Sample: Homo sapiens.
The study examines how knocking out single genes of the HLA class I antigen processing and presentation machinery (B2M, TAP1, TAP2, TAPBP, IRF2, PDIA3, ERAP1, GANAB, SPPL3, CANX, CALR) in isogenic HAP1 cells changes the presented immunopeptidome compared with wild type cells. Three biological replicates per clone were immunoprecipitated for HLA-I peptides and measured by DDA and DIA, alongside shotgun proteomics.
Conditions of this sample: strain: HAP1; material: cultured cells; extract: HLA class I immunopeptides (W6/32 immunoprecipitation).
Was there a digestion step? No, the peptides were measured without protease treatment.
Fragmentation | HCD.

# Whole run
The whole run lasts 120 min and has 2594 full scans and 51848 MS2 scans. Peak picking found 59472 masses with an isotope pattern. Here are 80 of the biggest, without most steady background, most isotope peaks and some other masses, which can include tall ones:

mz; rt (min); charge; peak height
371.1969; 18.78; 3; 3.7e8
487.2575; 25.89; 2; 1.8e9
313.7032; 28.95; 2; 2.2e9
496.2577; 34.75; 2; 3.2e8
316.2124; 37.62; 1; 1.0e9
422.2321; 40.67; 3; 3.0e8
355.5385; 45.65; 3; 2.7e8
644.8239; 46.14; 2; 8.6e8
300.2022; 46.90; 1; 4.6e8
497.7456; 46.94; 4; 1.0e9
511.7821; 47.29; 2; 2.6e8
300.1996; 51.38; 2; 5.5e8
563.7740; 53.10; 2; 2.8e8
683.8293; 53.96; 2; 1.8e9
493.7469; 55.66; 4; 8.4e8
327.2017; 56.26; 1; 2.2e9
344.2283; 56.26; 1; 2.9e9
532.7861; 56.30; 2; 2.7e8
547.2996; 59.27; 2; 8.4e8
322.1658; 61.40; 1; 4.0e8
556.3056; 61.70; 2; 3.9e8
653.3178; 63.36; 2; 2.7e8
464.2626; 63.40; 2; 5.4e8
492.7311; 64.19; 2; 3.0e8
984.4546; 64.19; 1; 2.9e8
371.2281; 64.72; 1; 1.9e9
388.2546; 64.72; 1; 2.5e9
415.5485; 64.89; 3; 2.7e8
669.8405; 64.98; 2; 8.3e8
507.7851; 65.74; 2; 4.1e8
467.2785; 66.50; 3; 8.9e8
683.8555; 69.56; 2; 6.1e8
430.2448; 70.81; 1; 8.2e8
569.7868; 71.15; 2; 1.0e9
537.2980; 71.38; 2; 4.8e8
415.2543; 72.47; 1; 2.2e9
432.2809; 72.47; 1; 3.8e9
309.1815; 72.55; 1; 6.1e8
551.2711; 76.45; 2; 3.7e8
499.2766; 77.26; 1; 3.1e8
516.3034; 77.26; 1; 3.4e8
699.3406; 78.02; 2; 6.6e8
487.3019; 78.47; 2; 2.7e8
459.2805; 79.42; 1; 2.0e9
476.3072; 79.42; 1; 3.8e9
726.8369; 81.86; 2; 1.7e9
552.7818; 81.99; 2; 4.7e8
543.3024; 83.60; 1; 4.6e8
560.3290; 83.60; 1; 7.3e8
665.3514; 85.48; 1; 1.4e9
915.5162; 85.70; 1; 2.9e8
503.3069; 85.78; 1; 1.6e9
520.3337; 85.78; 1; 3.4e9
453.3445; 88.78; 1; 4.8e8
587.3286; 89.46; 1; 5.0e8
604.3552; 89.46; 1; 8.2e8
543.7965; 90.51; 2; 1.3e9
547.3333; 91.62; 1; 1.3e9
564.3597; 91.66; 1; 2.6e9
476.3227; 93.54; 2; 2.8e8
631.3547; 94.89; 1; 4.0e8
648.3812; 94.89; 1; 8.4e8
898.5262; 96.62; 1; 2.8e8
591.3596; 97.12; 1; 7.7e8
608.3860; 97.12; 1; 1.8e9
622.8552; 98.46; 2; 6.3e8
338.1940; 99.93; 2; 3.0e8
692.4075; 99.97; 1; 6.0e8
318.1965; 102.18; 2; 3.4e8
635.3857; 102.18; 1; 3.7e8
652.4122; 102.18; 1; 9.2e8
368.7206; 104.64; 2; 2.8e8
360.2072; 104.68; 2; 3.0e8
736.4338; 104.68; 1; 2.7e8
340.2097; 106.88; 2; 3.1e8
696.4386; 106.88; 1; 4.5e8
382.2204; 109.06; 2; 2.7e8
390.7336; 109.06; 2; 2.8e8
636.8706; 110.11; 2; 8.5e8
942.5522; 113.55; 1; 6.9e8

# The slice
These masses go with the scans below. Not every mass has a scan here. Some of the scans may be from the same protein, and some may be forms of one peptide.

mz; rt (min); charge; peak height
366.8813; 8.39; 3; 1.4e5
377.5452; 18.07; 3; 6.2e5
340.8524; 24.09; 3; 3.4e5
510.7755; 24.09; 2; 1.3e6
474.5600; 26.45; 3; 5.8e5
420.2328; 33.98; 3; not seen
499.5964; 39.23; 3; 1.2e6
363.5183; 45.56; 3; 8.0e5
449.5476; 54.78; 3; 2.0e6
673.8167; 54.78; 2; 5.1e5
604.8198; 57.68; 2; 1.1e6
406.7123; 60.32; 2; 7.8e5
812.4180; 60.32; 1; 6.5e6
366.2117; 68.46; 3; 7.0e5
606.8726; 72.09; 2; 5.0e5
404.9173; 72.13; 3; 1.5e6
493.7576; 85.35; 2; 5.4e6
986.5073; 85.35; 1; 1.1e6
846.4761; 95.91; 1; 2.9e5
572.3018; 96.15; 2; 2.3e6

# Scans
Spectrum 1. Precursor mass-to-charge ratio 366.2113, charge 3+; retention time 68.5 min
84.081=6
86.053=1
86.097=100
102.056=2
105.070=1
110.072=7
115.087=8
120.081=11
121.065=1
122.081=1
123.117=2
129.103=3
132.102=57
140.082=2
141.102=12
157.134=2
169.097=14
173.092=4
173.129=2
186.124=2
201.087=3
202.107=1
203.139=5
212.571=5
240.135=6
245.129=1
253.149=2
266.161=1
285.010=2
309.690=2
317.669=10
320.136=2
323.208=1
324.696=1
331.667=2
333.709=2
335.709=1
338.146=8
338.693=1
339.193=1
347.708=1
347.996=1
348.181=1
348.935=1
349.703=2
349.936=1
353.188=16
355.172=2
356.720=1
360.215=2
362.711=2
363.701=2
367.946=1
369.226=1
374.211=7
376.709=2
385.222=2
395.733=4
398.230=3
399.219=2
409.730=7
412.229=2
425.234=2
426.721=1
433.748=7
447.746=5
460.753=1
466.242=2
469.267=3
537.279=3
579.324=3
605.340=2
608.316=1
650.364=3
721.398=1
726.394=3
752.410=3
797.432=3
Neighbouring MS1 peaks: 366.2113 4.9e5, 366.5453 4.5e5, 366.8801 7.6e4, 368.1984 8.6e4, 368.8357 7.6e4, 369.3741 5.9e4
Possible identities:
  AEHKIFPAAL (confidence 0.99)
Source protein: Trifunctional purine biosynthetic protein adenosine-3 (GART, P22102)
Marked peaks: {"immonium K-NH3": 84.081, "immonium L/I": 86.097, "immonium E": 102.056, "immonium H": 110.072, "immonium F": 120.081, "y1": 132.102, "internal-PA-CO": 141.102, "internal-PA": 169.097, "a2": 173.092, "b2": 201.087, "y2": 203.139, "internal-PAA": 240.135, "internal-FP": 245.129, "internal-HK": 266.161, "b3-H2O": 320.136, "b3": 338.146, "b6²⁺": 363.701, "b7²⁺": 412.229, "b8²⁺": 447.746, "b4": 466.242, "b5": 579.324, "b6": 726.394}

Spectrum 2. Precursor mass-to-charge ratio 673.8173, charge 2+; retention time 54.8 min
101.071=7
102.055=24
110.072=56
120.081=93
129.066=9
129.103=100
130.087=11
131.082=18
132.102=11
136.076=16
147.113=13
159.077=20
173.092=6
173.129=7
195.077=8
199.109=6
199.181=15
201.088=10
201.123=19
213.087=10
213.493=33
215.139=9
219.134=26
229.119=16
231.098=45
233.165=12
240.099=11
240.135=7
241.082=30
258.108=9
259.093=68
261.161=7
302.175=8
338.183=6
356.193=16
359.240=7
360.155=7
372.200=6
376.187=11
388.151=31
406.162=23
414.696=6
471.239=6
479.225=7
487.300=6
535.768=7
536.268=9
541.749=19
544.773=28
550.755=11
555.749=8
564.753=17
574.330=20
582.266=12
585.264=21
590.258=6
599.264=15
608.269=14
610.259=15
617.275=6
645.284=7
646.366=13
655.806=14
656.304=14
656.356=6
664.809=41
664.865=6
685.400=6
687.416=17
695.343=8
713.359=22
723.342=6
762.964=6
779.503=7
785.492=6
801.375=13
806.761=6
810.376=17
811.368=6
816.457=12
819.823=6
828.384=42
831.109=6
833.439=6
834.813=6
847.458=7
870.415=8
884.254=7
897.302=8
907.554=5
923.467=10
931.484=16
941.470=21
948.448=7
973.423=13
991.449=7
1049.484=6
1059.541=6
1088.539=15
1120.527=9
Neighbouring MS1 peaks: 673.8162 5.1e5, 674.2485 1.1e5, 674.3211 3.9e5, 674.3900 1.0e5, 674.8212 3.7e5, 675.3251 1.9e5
Possible identities:
  EEFLDKNDHSL (confidence 0.99)
Source protein: Citron Rho-interacting kinase (CIT, O14578)
Marked peaks: {"a1": 102.055, "immonium H": 110.072, "immonium F": 120.081, "y1": 132.102, "y2-H2O": 201.123, "y2": 219.134, "internal-LD": 229.119, "a2": 231.098, "internal-FL-CO": 233.165, "b2-H2O": 241.082, "b2": 259.093, "internal-FL": 261.161, "y3-H2O": 338.183, "y3": 356.193, "internal-FLD": 376.187, "b3-H2O": 388.151, "b3": 406.162, "y7²⁺": 414.696, "y8²⁺": 471.239, "y9-H2O²⁺": 535.768, "y9-H2O²⁺+i": 536.268, "y9²⁺": 544.773, "b9-H2O²⁺": 555.749, "b9²⁺": 564.753, "y5": 585.264, "b10-H2O²⁺": 599.264, "b10²⁺": 608.269, "prec-H2O²⁺": 664.809, "y6-H2O": 695.343, "y6": 713.359, "y7-H2O": 810.376, "y7": 828.384, "y8-H2O": 923.467, "y8": 941.470, "b8-H2O": 973.423, "y9": 1088.539}

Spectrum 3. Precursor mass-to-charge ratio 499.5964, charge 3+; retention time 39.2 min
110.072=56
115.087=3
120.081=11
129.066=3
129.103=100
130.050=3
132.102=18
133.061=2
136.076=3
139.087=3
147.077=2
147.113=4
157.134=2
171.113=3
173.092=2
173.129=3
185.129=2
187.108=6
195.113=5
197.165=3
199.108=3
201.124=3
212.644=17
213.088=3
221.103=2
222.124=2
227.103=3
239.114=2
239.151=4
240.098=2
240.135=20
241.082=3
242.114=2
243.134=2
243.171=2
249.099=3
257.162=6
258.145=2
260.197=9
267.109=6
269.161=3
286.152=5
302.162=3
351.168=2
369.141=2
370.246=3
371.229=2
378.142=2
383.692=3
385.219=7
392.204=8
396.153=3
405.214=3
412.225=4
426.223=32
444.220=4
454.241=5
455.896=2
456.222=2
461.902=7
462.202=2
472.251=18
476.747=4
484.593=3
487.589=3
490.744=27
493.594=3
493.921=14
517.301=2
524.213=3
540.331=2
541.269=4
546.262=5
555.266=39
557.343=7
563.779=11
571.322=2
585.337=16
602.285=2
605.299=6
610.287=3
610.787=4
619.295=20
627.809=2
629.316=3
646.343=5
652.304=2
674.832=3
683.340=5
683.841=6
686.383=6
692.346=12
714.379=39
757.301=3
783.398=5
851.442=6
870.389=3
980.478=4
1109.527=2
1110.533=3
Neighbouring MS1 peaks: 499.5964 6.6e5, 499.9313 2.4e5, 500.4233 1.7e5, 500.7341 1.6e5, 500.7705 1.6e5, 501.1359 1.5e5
Possible identities:
  REVSLEHEEQKL (confidence 0.99)
Source protein: Citron Rho-interacting kinase (CIT, O14578)
Marked peaks: {"immonium H": 110.072, "y1": 132.102, "internal-SL-CO": 173.129, "internal-VS": 187.108, "internal-SL": 201.124, "internal-EH-CO": 239.114, "internal-LE": 243.134, "y2-NH3": 243.171, "internal-EH-H2O": 249.099, "internal-QK": 257.162, "y2": 260.197, "internal-EH": 267.109, "b2": 286.152, "y3-H2O": 370.246, "y3-NH3": 371.229, "internal-EHE-H2O": 378.142, "y6-NH3²⁺": 383.692, "b3": 385.219, "y6²⁺": 392.204, "internal-EHE": 396.153, "b7²⁺": 426.223, "b4-H2O": 454.241, "b4": 472.251, "b8²⁺": 490.744, "prec-H2O³⁺": 493.594, "prec-NH3³⁺": 493.921, "y4": 517.301, "internal-HEEQ": 524.213, "b9-H2O²⁺": 546.262, "b9²⁺": 555.266, "a5": 557.343, "b5": 585.337, "b10-H2O²⁺": 610.287, "b10-NH3²⁺": 610.787, "b10²⁺": 619.295, "y5-NH3": 629.316, "y5": 646.343, "b11-NH3²⁺": 674.832, "b11²⁺": 683.340, "b11²⁺+i": 683.841, "a6": 686.383, "b6": 714.379, "y6": 783.398, "b7": 851.442, "b8": 980.478, "b9": 1109.527, "b9+i": 1110.533}

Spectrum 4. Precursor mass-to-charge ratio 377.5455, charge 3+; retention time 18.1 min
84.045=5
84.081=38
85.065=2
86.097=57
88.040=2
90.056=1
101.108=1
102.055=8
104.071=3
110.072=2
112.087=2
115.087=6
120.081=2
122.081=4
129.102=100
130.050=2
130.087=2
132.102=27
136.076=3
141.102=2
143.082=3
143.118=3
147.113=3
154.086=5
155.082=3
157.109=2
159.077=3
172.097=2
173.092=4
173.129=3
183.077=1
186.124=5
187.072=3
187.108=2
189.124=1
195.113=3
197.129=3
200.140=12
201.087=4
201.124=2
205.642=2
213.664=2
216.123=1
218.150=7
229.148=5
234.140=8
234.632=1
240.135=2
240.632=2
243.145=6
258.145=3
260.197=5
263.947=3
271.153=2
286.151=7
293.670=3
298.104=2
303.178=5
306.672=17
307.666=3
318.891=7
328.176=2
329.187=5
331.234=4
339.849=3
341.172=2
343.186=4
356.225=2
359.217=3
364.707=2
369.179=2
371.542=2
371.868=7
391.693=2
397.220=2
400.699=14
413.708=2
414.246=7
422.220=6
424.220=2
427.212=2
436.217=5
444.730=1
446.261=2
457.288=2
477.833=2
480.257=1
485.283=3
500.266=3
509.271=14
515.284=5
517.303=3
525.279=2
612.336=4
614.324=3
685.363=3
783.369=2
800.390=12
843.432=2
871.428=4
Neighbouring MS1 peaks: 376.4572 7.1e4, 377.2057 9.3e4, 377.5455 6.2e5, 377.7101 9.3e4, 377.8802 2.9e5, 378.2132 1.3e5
Possible identities:
  REKAEADAKL (confidence 0.99)
Source protein: Citron Rho-interacting kinase (CIT, O14578)
Marked peaks: {"immonium E-H2O": 84.045, "immonium K-NH3": 84.081, "immonium L/I": 86.097, "immonium D": 88.040, "immonium K": 101.108, "immonium E": 102.055, "immonium R-NH3": 112.087, "y1": 132.102, "b4-H2O²⁺": 234.140, "b4-NH3²⁺": 234.632, "b4²⁺": 243.145, "y2": 260.197, "b2": 286.151, "b5²⁺": 307.666, "y3": 331.234, "b6²⁺": 343.186, "prec-H2O³⁺": 371.542, "prec-NH3³⁺": 371.868, "b7-H2O²⁺": 391.693, "b3-NH3": 397.220, "b7²⁺": 400.699, "b3": 414.246, "b8-H2O²⁺": 427.212, "b8²⁺": 436.217, "y4": 446.261, "a4": 457.288, "b4": 485.283, "b9²⁺": 500.266, "y5": 517.303, "b5": 614.324, "b6": 685.363, "b7-NH3": 783.369, "b7": 800.390, "a8": 843.432, "b8": 871.428}

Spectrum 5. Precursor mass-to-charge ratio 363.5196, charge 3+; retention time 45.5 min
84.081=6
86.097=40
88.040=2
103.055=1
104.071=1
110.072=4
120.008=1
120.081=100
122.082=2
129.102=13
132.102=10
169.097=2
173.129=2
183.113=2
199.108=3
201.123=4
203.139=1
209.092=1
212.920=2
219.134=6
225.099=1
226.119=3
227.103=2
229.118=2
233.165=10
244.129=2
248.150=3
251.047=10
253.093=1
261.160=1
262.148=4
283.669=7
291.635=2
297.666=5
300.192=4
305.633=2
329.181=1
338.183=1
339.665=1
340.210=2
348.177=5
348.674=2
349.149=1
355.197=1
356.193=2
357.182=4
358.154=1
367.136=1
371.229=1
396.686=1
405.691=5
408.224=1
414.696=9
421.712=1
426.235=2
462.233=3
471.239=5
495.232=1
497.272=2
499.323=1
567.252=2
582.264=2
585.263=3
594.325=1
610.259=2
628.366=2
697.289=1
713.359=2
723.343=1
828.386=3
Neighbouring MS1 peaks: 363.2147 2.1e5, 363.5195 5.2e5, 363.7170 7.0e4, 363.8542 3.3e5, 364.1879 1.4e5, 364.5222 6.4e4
Relative to scan 2, this peptide measures about 258.08 Da lighter. The peaks in common include that scan's y1, y2, y3, y5, y6, y7, y7²⁺ and y8²⁺.
Possible identities:
  FLDKNDHSL (confidence 0.99)
Source protein: Citron Rho-interacting kinase (CIT, O14578)
Marked peaks: {"immonium K-NH3": 84.081, "immonium L/I": 86.097, "immonium D": 88.040, "immonium H": 110.072, "immonium F": 120.081, "y1": 132.102, "y2-H2O": 201.123, "y2": 219.134, "internal-HS": 225.099, "internal-LD": 229.118, "a2": 233.165, "b4-NH3²⁺": 244.129, "internal-DH": 253.093, "b2": 261.160, "y3-H2O": 338.183, "y6-H2O²⁺": 348.177, "y3": 356.193, "y6²⁺": 357.182, "internal-NDH": 367.136, "y7-H2O²⁺": 405.691, "y7²⁺": 414.696, "y8-H2O²⁺": 462.233, "y8²⁺": 471.239, "internal-KNDH": 495.232, "y5-H2O": 567.252, "y5": 585.263, "y6": 713.359, "y7": 828.386}

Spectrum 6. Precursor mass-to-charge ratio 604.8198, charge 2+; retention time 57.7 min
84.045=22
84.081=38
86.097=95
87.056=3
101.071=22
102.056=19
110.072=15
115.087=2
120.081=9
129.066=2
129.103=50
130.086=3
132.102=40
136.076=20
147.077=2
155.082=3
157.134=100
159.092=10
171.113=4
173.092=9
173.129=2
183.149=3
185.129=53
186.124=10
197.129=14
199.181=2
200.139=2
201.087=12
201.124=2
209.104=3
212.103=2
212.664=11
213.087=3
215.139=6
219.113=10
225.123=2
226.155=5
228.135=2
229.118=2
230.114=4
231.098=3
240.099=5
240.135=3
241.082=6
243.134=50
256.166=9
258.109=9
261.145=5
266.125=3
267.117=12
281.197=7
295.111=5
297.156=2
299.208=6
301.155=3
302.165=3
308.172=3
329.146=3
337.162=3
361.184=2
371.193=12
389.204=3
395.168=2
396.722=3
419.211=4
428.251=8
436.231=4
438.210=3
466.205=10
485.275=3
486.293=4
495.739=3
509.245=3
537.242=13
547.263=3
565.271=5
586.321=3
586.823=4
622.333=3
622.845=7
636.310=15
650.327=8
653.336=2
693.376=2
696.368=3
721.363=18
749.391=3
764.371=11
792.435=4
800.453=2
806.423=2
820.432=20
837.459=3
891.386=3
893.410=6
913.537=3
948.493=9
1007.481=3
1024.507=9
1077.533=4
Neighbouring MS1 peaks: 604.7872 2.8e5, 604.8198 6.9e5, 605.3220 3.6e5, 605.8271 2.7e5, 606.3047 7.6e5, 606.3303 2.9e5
Possible identities:
  ALAEQHAVQEL (confidence 0.99)
Source protein: Rho-related BTB domain-containing protein 1 (RHOBTB1, O94844)
Marked peaks: {"immonium E-H2O": 84.045, "immonium L/I": 86.097, "immonium Q": 101.071, "immonium E": 102.056, "immonium H": 110.072, "y1": 132.102, "a2": 157.134, "internal-AV": 171.113, "internal-AE-CO": 173.092, "b2": 185.129, "internal-VQ-CO": 200.139, "internal-AE": 201.087, "internal-HA": 209.104, "internal-VQ": 228.135, "internal-EQ-CO": 230.114, "internal-EQ-H2O": 240.099, "y2-H2O": 243.134, "b3": 256.166, "internal-EQ": 258.109, "y2": 261.145, "internal-QH": 266.125, "internal-HAV": 308.172, "internal-AEQ": 329.146, "internal-QHA": 337.162, "b7²⁺": 361.184, "y3-H2O": 371.193, "y3": 389.204, "internal-EQH": 395.168, "internal-QHAV": 436.231, "internal-AEQH": 466.205, "a6": 622.333, "b6": 650.327, "y6": 696.368, "b7": 721.363, "a8": 792.435, "y7-H2O": 806.423, "b8": 820.432, "b9": 948.493, "y9-NH3": 1007.481, "y9": 1024.507, "b10": 1077.533}

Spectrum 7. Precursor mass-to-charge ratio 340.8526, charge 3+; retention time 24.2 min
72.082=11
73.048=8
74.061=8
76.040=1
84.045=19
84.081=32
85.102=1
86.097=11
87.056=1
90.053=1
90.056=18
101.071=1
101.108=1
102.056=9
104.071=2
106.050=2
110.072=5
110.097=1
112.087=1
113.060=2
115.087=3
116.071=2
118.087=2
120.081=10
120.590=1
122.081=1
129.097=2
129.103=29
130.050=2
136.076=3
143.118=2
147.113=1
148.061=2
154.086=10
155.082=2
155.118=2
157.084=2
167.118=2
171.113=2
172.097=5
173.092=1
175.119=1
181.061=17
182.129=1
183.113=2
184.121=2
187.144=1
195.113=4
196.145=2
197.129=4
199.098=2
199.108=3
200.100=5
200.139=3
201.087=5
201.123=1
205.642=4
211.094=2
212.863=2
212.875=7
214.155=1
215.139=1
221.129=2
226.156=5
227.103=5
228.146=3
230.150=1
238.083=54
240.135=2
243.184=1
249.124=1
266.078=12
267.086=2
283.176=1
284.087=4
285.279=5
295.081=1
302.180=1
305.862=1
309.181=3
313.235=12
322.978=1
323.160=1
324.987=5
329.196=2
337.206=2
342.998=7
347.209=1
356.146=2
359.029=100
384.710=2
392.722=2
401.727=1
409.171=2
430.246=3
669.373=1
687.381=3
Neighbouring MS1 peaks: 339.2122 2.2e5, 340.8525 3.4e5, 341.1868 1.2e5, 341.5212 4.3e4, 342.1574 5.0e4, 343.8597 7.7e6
Possible identities:
  KAFTKPEEA (confidence 0.90)
Source protein: Trifunctional purine biosynthetic protein adenosine-3 (GART, P22102)
Marked peaks: {"immonium T": 74.061, "immonium E-H2O": 84.045, "immonium K-NH3": 84.081, "y1": 90.056, "a1": 101.108, "immonium E": 102.056, "immonium F": 120.081, "b2-H2O": 182.129, "b2-NH3": 183.113, "b2": 200.139, "y2-H2O": 201.087, "b3-H2O": 329.196, "b6²⁺": 337.206, "b3": 347.209, "b7-H2O²⁺": 392.722, "b7²⁺": 401.727, "b4-H2O": 430.246}

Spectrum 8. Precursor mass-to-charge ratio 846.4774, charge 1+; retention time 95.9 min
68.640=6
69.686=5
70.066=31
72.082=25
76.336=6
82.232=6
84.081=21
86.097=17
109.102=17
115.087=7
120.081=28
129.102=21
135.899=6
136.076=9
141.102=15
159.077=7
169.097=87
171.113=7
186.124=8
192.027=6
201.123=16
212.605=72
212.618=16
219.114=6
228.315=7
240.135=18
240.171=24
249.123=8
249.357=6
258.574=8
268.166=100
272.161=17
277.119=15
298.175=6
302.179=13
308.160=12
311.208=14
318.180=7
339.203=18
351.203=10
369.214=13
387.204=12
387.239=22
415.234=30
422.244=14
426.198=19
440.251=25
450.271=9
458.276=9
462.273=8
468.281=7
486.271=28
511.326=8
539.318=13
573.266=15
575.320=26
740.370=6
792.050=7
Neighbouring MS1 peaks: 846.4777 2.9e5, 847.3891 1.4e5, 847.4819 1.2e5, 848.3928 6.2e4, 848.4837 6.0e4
Possible identities:
  SLAPAVFAA (confidence 0.99)
Source protein: Citron Rho-interacting kinase (CIT, O14578)
Marked peaks: {"immonium P": 70.066, "immonium V": 72.082, "immonium L/I": 86.097, "immonium F": 120.081, "b2": 201.123, "internal-APA": 240.135, "internal-PAV": 268.166, "b3": 272.161, "y3": 308.160, "internal-AVF": 318.180, "internal-APAV": 339.203, "b4-H2O": 351.203, "b4": 369.214, "internal-PAVF": 415.234, "b5-H2O": 422.244, "b5": 440.251, "internal-PAVFA": 486.271, "a6": 511.326, "b6": 539.318, "y6": 575.320}

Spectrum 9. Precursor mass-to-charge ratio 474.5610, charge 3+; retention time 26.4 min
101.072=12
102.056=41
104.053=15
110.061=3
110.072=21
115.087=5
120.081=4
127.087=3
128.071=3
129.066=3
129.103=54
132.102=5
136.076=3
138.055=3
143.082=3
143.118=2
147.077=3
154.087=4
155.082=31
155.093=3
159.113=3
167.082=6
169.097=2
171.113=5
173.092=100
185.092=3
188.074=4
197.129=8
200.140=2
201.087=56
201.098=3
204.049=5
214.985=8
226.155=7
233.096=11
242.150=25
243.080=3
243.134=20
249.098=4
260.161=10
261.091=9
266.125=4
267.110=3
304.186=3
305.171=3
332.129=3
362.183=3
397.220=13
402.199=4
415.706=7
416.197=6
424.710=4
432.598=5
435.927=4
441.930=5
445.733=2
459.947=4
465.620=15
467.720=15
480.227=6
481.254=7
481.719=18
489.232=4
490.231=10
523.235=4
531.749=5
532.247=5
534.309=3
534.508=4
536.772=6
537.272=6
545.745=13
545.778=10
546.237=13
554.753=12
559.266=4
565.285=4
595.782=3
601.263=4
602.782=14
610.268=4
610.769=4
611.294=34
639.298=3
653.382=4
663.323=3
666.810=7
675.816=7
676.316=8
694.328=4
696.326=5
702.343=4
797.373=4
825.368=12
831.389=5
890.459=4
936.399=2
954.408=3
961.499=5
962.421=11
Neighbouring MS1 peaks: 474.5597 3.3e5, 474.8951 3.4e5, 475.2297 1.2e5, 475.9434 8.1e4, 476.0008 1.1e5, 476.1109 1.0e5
Possible identities:
  AEMEAARHEHQL (confidence 0.99)
Source protein: Paraspeckle component 1 (PSPC1, Q8WXF1)
Marked peaks: {"immonium Q": 101.072, "immonium E": 102.056, "immonium M": 104.053, "immonium H": 110.072, "y1": 132.102, "a2": 173.092, "b2": 201.087, "y2-H2O": 242.150, "y2-NH3": 243.134, "y2": 260.161, "b3": 332.129, "y3": 397.220, "y7²⁺": 445.733, "y8²⁺": 481.254, "y9-H2O²⁺": 536.772, "y9-H2O²⁺+i": 537.272, "y9²⁺": 545.778, "y10-NH3²⁺": 602.782, "y10²⁺": 611.294, "y5": 663.323, "y11-H2O²⁺": 666.810, "y11²⁺": 675.816, "y11²⁺+i": 676.316, "y7": 890.459, "y8": 961.499}

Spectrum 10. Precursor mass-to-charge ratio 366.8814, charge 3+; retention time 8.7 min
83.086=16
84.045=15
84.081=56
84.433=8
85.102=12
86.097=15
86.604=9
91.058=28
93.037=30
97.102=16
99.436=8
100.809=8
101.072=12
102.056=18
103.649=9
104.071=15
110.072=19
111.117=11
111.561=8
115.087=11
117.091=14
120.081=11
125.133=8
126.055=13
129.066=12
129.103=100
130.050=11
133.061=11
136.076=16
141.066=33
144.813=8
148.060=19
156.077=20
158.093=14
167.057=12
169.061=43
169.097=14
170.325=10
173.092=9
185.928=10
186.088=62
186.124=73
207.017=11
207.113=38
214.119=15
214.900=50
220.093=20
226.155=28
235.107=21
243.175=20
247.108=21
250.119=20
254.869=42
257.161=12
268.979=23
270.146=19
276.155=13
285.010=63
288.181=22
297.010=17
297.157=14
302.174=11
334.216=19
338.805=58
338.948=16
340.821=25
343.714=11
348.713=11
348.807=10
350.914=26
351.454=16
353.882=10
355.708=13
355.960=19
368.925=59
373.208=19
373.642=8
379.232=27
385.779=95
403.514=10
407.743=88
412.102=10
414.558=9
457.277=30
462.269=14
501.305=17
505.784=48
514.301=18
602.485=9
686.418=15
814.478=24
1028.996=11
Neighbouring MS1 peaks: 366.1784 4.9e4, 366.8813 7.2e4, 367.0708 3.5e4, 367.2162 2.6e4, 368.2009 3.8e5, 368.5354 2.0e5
Possible identities:
  ANVGAGKKPKE (confidence 0.99)
Source protein: Small ribosomal subunit protein eS24 (RPS24, P62847)
Marked peaks: {"immonium E-H2O": 84.045, "immonium K-NH3": 84.081, "immonium E": 102.056, "y1-H2O": 130.050, "y1": 148.060, "a2": 158.093, "b2-NH3": 169.061, "b2": 186.088, "a3": 257.161, "y2": 276.155, "y6²⁺": 343.714, "y3": 373.208, "y7²⁺": 379.232, "y8²⁺": 407.743, "y9²⁺": 457.277, "y4": 501.305, "y10-NH3²⁺": 505.784, "y10²⁺": 514.301, "y6": 686.418, "y8": 814.478}

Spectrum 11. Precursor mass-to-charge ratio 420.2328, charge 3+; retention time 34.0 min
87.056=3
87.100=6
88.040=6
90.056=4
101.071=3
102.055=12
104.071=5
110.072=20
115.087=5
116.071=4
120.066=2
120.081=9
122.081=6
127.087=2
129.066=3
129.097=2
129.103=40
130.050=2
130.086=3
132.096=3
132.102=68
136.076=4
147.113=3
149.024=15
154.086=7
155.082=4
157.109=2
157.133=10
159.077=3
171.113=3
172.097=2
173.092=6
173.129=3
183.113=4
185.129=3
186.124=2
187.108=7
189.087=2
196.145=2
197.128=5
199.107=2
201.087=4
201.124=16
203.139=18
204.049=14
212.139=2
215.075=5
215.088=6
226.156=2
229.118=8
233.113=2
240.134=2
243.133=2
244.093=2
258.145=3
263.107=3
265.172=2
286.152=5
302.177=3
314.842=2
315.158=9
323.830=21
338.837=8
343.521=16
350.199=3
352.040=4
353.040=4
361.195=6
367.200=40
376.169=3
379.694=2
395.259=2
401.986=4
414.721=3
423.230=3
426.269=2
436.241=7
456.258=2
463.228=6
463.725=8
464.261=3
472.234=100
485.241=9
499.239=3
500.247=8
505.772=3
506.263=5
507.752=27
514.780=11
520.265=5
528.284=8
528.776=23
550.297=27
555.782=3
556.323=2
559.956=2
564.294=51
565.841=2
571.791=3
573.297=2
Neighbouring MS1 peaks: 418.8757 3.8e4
Possible identities:
  REREKEDIAL (confidence 0.99)
Source protein: Rho-related BTB domain-containing protein 1 (RHOBTB1, O94844)
Marked peaks: {"immonium D": 88.040, "immonium E": 102.055, "y1": 132.102, "y2-H2O": 185.129, "y2": 203.139, "b2": 286.152, "b5²⁺": 350.199, "b6²⁺": 414.721, "b7-H2O²⁺": 463.228, "b7-NH3²⁺": 463.725, "b7²⁺": 472.234, "b8-NH3²⁺": 520.265, "b8²⁺": 528.776, "b9-NH3²⁺": 555.782, "b9²⁺": 564.294}

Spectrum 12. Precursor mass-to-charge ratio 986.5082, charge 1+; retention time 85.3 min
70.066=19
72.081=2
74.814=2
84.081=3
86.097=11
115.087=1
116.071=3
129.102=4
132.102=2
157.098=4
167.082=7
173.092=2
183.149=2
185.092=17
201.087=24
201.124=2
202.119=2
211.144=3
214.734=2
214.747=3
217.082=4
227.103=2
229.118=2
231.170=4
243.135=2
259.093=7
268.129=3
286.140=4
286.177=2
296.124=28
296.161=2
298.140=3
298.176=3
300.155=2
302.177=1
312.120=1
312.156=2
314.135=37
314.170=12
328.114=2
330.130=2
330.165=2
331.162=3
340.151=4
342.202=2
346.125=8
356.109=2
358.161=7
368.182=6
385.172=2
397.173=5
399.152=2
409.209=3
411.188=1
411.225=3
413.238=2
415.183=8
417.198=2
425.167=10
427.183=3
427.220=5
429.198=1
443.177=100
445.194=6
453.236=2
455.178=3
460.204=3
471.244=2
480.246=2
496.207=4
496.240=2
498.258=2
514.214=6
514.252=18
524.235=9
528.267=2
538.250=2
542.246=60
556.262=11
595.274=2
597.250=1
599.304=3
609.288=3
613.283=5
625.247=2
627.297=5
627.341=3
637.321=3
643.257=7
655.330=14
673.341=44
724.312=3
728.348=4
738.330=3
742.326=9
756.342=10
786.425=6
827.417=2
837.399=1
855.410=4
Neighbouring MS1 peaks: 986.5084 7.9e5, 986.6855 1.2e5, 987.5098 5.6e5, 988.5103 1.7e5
Possible identities:
  AELPSEEVL (confidence 0.99)
Source protein: Reticulon-3 (RTN3, O95197)
Marked peaks: {"immonium P": 70.066, "immonium V": 72.081, "immonium L/I": 86.097, "y1": 132.102, "a2": 173.092, "b2": 201.087, "y2": 231.170, "a3": 286.177, "internal-PSE-H2O": 296.124, "internal-LPS": 298.176, "internal-PSE": 314.135, "b3": 314.170, "internal-SEE-H2O": 328.114, "internal-EEV-H2O": 340.151, "y3-H2O": 342.202, "internal-SEE": 346.125, "internal-EEV": 358.161, "b4": 411.225, "internal-ELPS": 427.220, "internal-PSEE": 443.177, "internal-SEEV": 445.194, "y4-H2O": 471.244, "b5-H2O": 480.246, "b5": 498.258, "internal-PSEEV": 542.246, "a6": 599.304, "b6-H2O": 609.288, "b6": 627.297, "y6-H2O": 655.330, "y6": 673.341, "a7": 728.348, "b7-H2O": 738.330, "b7": 756.342, "y7": 786.425, "a8": 827.417, "b8-H2O": 837.399, "b8": 855.410}

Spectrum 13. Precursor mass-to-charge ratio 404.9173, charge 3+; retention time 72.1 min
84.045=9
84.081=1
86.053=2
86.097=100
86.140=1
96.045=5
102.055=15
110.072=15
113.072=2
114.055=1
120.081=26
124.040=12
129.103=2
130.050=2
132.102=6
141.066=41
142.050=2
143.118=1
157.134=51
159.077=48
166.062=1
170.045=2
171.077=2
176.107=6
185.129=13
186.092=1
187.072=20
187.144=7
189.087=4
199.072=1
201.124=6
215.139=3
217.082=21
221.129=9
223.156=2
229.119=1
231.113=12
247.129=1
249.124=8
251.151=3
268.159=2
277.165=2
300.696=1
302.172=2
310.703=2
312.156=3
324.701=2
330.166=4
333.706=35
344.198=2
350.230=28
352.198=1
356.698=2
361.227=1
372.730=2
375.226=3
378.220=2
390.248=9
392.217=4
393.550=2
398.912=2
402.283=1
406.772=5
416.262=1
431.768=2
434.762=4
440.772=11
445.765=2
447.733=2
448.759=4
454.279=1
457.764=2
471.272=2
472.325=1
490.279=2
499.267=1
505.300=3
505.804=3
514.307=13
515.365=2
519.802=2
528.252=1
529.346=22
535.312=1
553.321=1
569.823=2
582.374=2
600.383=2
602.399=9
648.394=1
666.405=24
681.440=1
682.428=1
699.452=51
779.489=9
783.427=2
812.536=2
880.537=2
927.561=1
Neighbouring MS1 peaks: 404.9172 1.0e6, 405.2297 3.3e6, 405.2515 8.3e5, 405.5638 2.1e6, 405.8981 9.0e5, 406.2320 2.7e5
Possible identities:
  ALTDIPSLRKV (confidence 0.99)
Source protein: Cytochrome b5 reductase 4 (CYB5R4, Q7L1T6)
Marked peaks: {"immonium K-NH3": 84.081, "immonium L/I": 86.097, "a2": 157.134, "b2": 185.129, "internal-LTD-H2O": 312.156, "internal-LTD": 330.166, "y6²⁺": 350.230, "prec-H2O³⁺": 398.912, "y3": 402.283, "y7²⁺": 406.772, "internal-PSLR": 454.279, "y9-H2O²⁺": 505.804, "y4": 515.365, "internal-PSLRK": 582.374, "y5": 602.399, "y6-H2O": 681.440, "y6-NH3": 682.428, "y6": 699.452, "y7": 812.536, "y8": 927.561}
Looks chimeric with: GEFTLHGRAIL [z=3] - y1 132.102, b2 187.072, y4 472.325, y5 529.346, y6 666.405, y7 779.489, y8 880.537

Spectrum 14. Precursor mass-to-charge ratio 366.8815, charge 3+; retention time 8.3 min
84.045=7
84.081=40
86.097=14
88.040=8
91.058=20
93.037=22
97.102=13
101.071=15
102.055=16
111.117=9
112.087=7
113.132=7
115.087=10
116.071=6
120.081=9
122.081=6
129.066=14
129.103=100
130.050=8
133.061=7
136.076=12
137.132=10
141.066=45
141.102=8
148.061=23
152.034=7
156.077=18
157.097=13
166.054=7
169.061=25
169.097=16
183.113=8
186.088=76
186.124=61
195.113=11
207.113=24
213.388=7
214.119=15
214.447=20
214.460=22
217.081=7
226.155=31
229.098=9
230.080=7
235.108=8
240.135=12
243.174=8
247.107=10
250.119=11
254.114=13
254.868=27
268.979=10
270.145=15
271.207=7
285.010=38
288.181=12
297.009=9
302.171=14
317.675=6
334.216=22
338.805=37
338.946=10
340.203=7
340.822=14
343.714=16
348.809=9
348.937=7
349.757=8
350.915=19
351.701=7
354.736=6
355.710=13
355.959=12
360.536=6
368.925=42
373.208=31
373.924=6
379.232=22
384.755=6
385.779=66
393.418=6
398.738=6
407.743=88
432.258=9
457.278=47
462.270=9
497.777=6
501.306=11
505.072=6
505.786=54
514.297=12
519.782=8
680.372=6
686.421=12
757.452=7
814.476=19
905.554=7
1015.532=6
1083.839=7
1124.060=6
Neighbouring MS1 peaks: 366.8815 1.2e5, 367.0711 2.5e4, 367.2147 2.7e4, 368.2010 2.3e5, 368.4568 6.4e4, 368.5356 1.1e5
The same precursor as scan 10 and at about the same time. The peaks in common include scan 10's y4, y6, y6²⁺, y7²⁺, y8, y8²⁺, y9²⁺ and y10²⁺.
Possible identities:
  ANVGAGKKPKE (confidence 0.99)
Source protein: Small ribosomal subunit protein eS24 (RPS24, P62847)
Marked peaks: {"immonium E-H2O": 84.045, "immonium K-NH3": 84.081, "immonium E": 102.055, "y1-H2O": 130.050, "y1": 148.061, "b2-NH3": 169.061, "b2": 186.088, "y6²⁺": 343.714, "y3": 373.208, "y7²⁺": 379.232, "y8-H2O²⁺": 398.738, "y8²⁺": 407.743, "y9²⁺": 457.278, "y4": 501.306, "y10-NH3²⁺": 505.786, "y10²⁺": 514.297, "y6": 686.421, "y7": 757.452, "y8": 814.476}

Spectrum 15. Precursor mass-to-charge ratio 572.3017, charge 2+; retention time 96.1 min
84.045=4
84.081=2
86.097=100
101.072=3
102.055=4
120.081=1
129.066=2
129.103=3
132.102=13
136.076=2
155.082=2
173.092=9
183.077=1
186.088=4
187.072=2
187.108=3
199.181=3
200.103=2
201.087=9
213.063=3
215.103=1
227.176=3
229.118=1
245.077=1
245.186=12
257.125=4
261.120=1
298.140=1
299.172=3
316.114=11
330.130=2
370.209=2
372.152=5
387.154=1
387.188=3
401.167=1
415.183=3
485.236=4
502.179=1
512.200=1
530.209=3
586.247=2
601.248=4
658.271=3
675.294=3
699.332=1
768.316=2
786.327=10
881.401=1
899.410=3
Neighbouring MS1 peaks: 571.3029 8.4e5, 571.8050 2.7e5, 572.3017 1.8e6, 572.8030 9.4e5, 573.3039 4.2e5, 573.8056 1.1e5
Possible identities:
  AEDVDAGQIIL (confidence 0.99)
Source protein: Trifunctional purine biosynthetic protein adenosine-3 (GART, P22102)
Marked peaks: {"immonium E-H2O": 84.045, "immonium L/I": 86.097, "immonium Q": 101.072, "immonium E": 102.055, "internal-AG": 129.066, "y1": 132.102, "a2": 173.092, "b2-H2O": 183.077, "internal-GQ": 186.088, "internal-DA": 187.072, "internal-DV-CO": 187.108, "b2": 201.087, "internal-DV": 215.103, "y2-H2O": 227.176, "internal-ED": 245.077, "y2": 245.186, "internal-AGQ": 257.125, "internal-GQI": 299.172, "b3": 316.114, "internal-DVD": 330.130, "internal-AGQI": 370.209, "internal-DAGQ": 372.152, "a4": 387.188, "internal-DVDA": 401.167, "b4": 415.183, "b5-H2O": 512.200, "b5": 530.209, "b6": 601.248, "b7": 658.271, "b8-H2O": 768.316, "b8": 786.327, "b9-H2O": 881.401, "b9": 899.410}

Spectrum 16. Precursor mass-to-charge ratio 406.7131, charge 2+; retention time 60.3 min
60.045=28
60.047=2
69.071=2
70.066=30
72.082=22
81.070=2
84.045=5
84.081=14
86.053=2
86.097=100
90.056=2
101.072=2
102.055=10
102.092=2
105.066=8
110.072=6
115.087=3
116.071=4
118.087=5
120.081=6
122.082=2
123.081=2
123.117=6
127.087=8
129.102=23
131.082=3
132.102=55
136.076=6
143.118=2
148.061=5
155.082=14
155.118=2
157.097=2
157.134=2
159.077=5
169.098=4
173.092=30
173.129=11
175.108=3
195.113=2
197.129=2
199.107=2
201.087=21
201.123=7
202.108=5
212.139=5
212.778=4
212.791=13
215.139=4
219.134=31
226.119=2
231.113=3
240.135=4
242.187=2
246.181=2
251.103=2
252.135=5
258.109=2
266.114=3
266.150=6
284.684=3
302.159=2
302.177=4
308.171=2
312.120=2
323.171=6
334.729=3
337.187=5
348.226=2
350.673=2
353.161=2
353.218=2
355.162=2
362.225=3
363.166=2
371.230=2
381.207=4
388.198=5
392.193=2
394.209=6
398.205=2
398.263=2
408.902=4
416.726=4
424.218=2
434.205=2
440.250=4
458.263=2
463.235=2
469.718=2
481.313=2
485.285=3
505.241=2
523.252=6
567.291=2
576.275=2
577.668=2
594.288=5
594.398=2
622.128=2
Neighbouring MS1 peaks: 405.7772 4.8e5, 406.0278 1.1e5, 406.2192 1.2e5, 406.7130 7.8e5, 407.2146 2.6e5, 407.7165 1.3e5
Possible identities:
  AEGPPAASL (confidence 0.99)
Source protein: Ankyrin repeat domain-containing protein 11 (ANKRD11, Q6UB99)
Marked peaks: {"immonium S": 60.045, "immonium P": 70.066, "immonium E-H2O": 84.045, "immonium L/I": 86.097, "immonium E": 102.055, "internal-GP-CO": 127.087, "internal-AS-CO": 131.082, "y1": 132.102, "internal-GP": 155.082, "internal-AS": 159.077, "internal-PA": 169.098, "a2": 173.092, "internal-PP": 195.113, "b2": 201.087, "y2-H2O": 201.123, "y2": 219.134, "internal-PAA": 240.135, "internal-GPP": 252.135, "b3": 258.109, "internal-PPA": 266.150, "internal-GPPA": 323.171, "internal-PPAA": 337.187, "b4": 355.162, "internal-PPAAS": 424.218, "b5-H2O": 434.205, "y5-H2O": 440.250, "y5": 458.263, "b6-H2O": 505.241, "b6": 523.252, "b7-H2O": 576.275, "b7": 594.288}

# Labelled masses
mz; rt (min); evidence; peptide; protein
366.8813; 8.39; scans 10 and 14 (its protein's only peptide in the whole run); ANVGAGKKPKE; RPS24 (rests on one peptide)
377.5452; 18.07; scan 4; REKAEADAKL; CIT
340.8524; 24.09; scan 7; KAFTKPEEA; GART
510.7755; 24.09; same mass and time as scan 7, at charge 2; KAFTKPEEA; GART
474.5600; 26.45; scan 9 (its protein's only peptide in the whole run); AEMEAARHEHQL; PSPC1 (rests on one peptide)
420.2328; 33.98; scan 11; REREKEDIAL; RHOBTB1
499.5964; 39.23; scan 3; REVSLEHEEQKL; CIT
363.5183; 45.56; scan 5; FLDKNDHSL; CIT
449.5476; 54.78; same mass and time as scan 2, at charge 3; EEFLDKNDHSL; CIT
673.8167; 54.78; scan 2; EEFLDKNDHSL; CIT
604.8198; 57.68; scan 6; ALAEQHAVQEL; RHOBTB1
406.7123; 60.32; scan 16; AEGPPAASL; ANKRD11
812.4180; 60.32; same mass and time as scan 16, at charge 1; AEGPPAASL; ANKRD11
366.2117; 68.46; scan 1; AEHKIFPAAL; GART
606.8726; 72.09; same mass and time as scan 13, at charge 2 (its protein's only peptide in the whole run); ALTDIPSLRKV; CYB5R4 (rests on one peptide)
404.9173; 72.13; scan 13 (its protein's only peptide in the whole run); ALTDIPSLRKV; CYB5R4 (rests on one peptide)
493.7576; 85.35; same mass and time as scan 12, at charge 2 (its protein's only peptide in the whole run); AELPSEEVL; RTN3 (rests on one peptide)
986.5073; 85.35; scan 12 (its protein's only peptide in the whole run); AELPSEEVL; RTN3 (rests on one peptide)
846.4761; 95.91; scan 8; SLAPAVFAA; CIT
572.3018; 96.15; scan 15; AEDVDAGQIIL; GART

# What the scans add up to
- Scans 1, 7 and 15: 3 peptides of Trifunctional purine biosynthetic protein adenosine-3 (GART, P22102). These scans cover residues 125-133, 947-957 and 979-988 of its 1010 residues.
- Scans 2, 3, 4, 5 and 8: 5 peptides of Citron Rho-interacting kinase (CIT, O14578). These scans cover residues 859-870, 1569-1578 and 1762-1779 of its 2027 residues.
- Scans 6 and 11: 2 peptides of Rho-related BTB domain-containing protein 1 (RHOBTB1, O94844). These scans cover residues 573-583 and 668-677 of its 696 residues.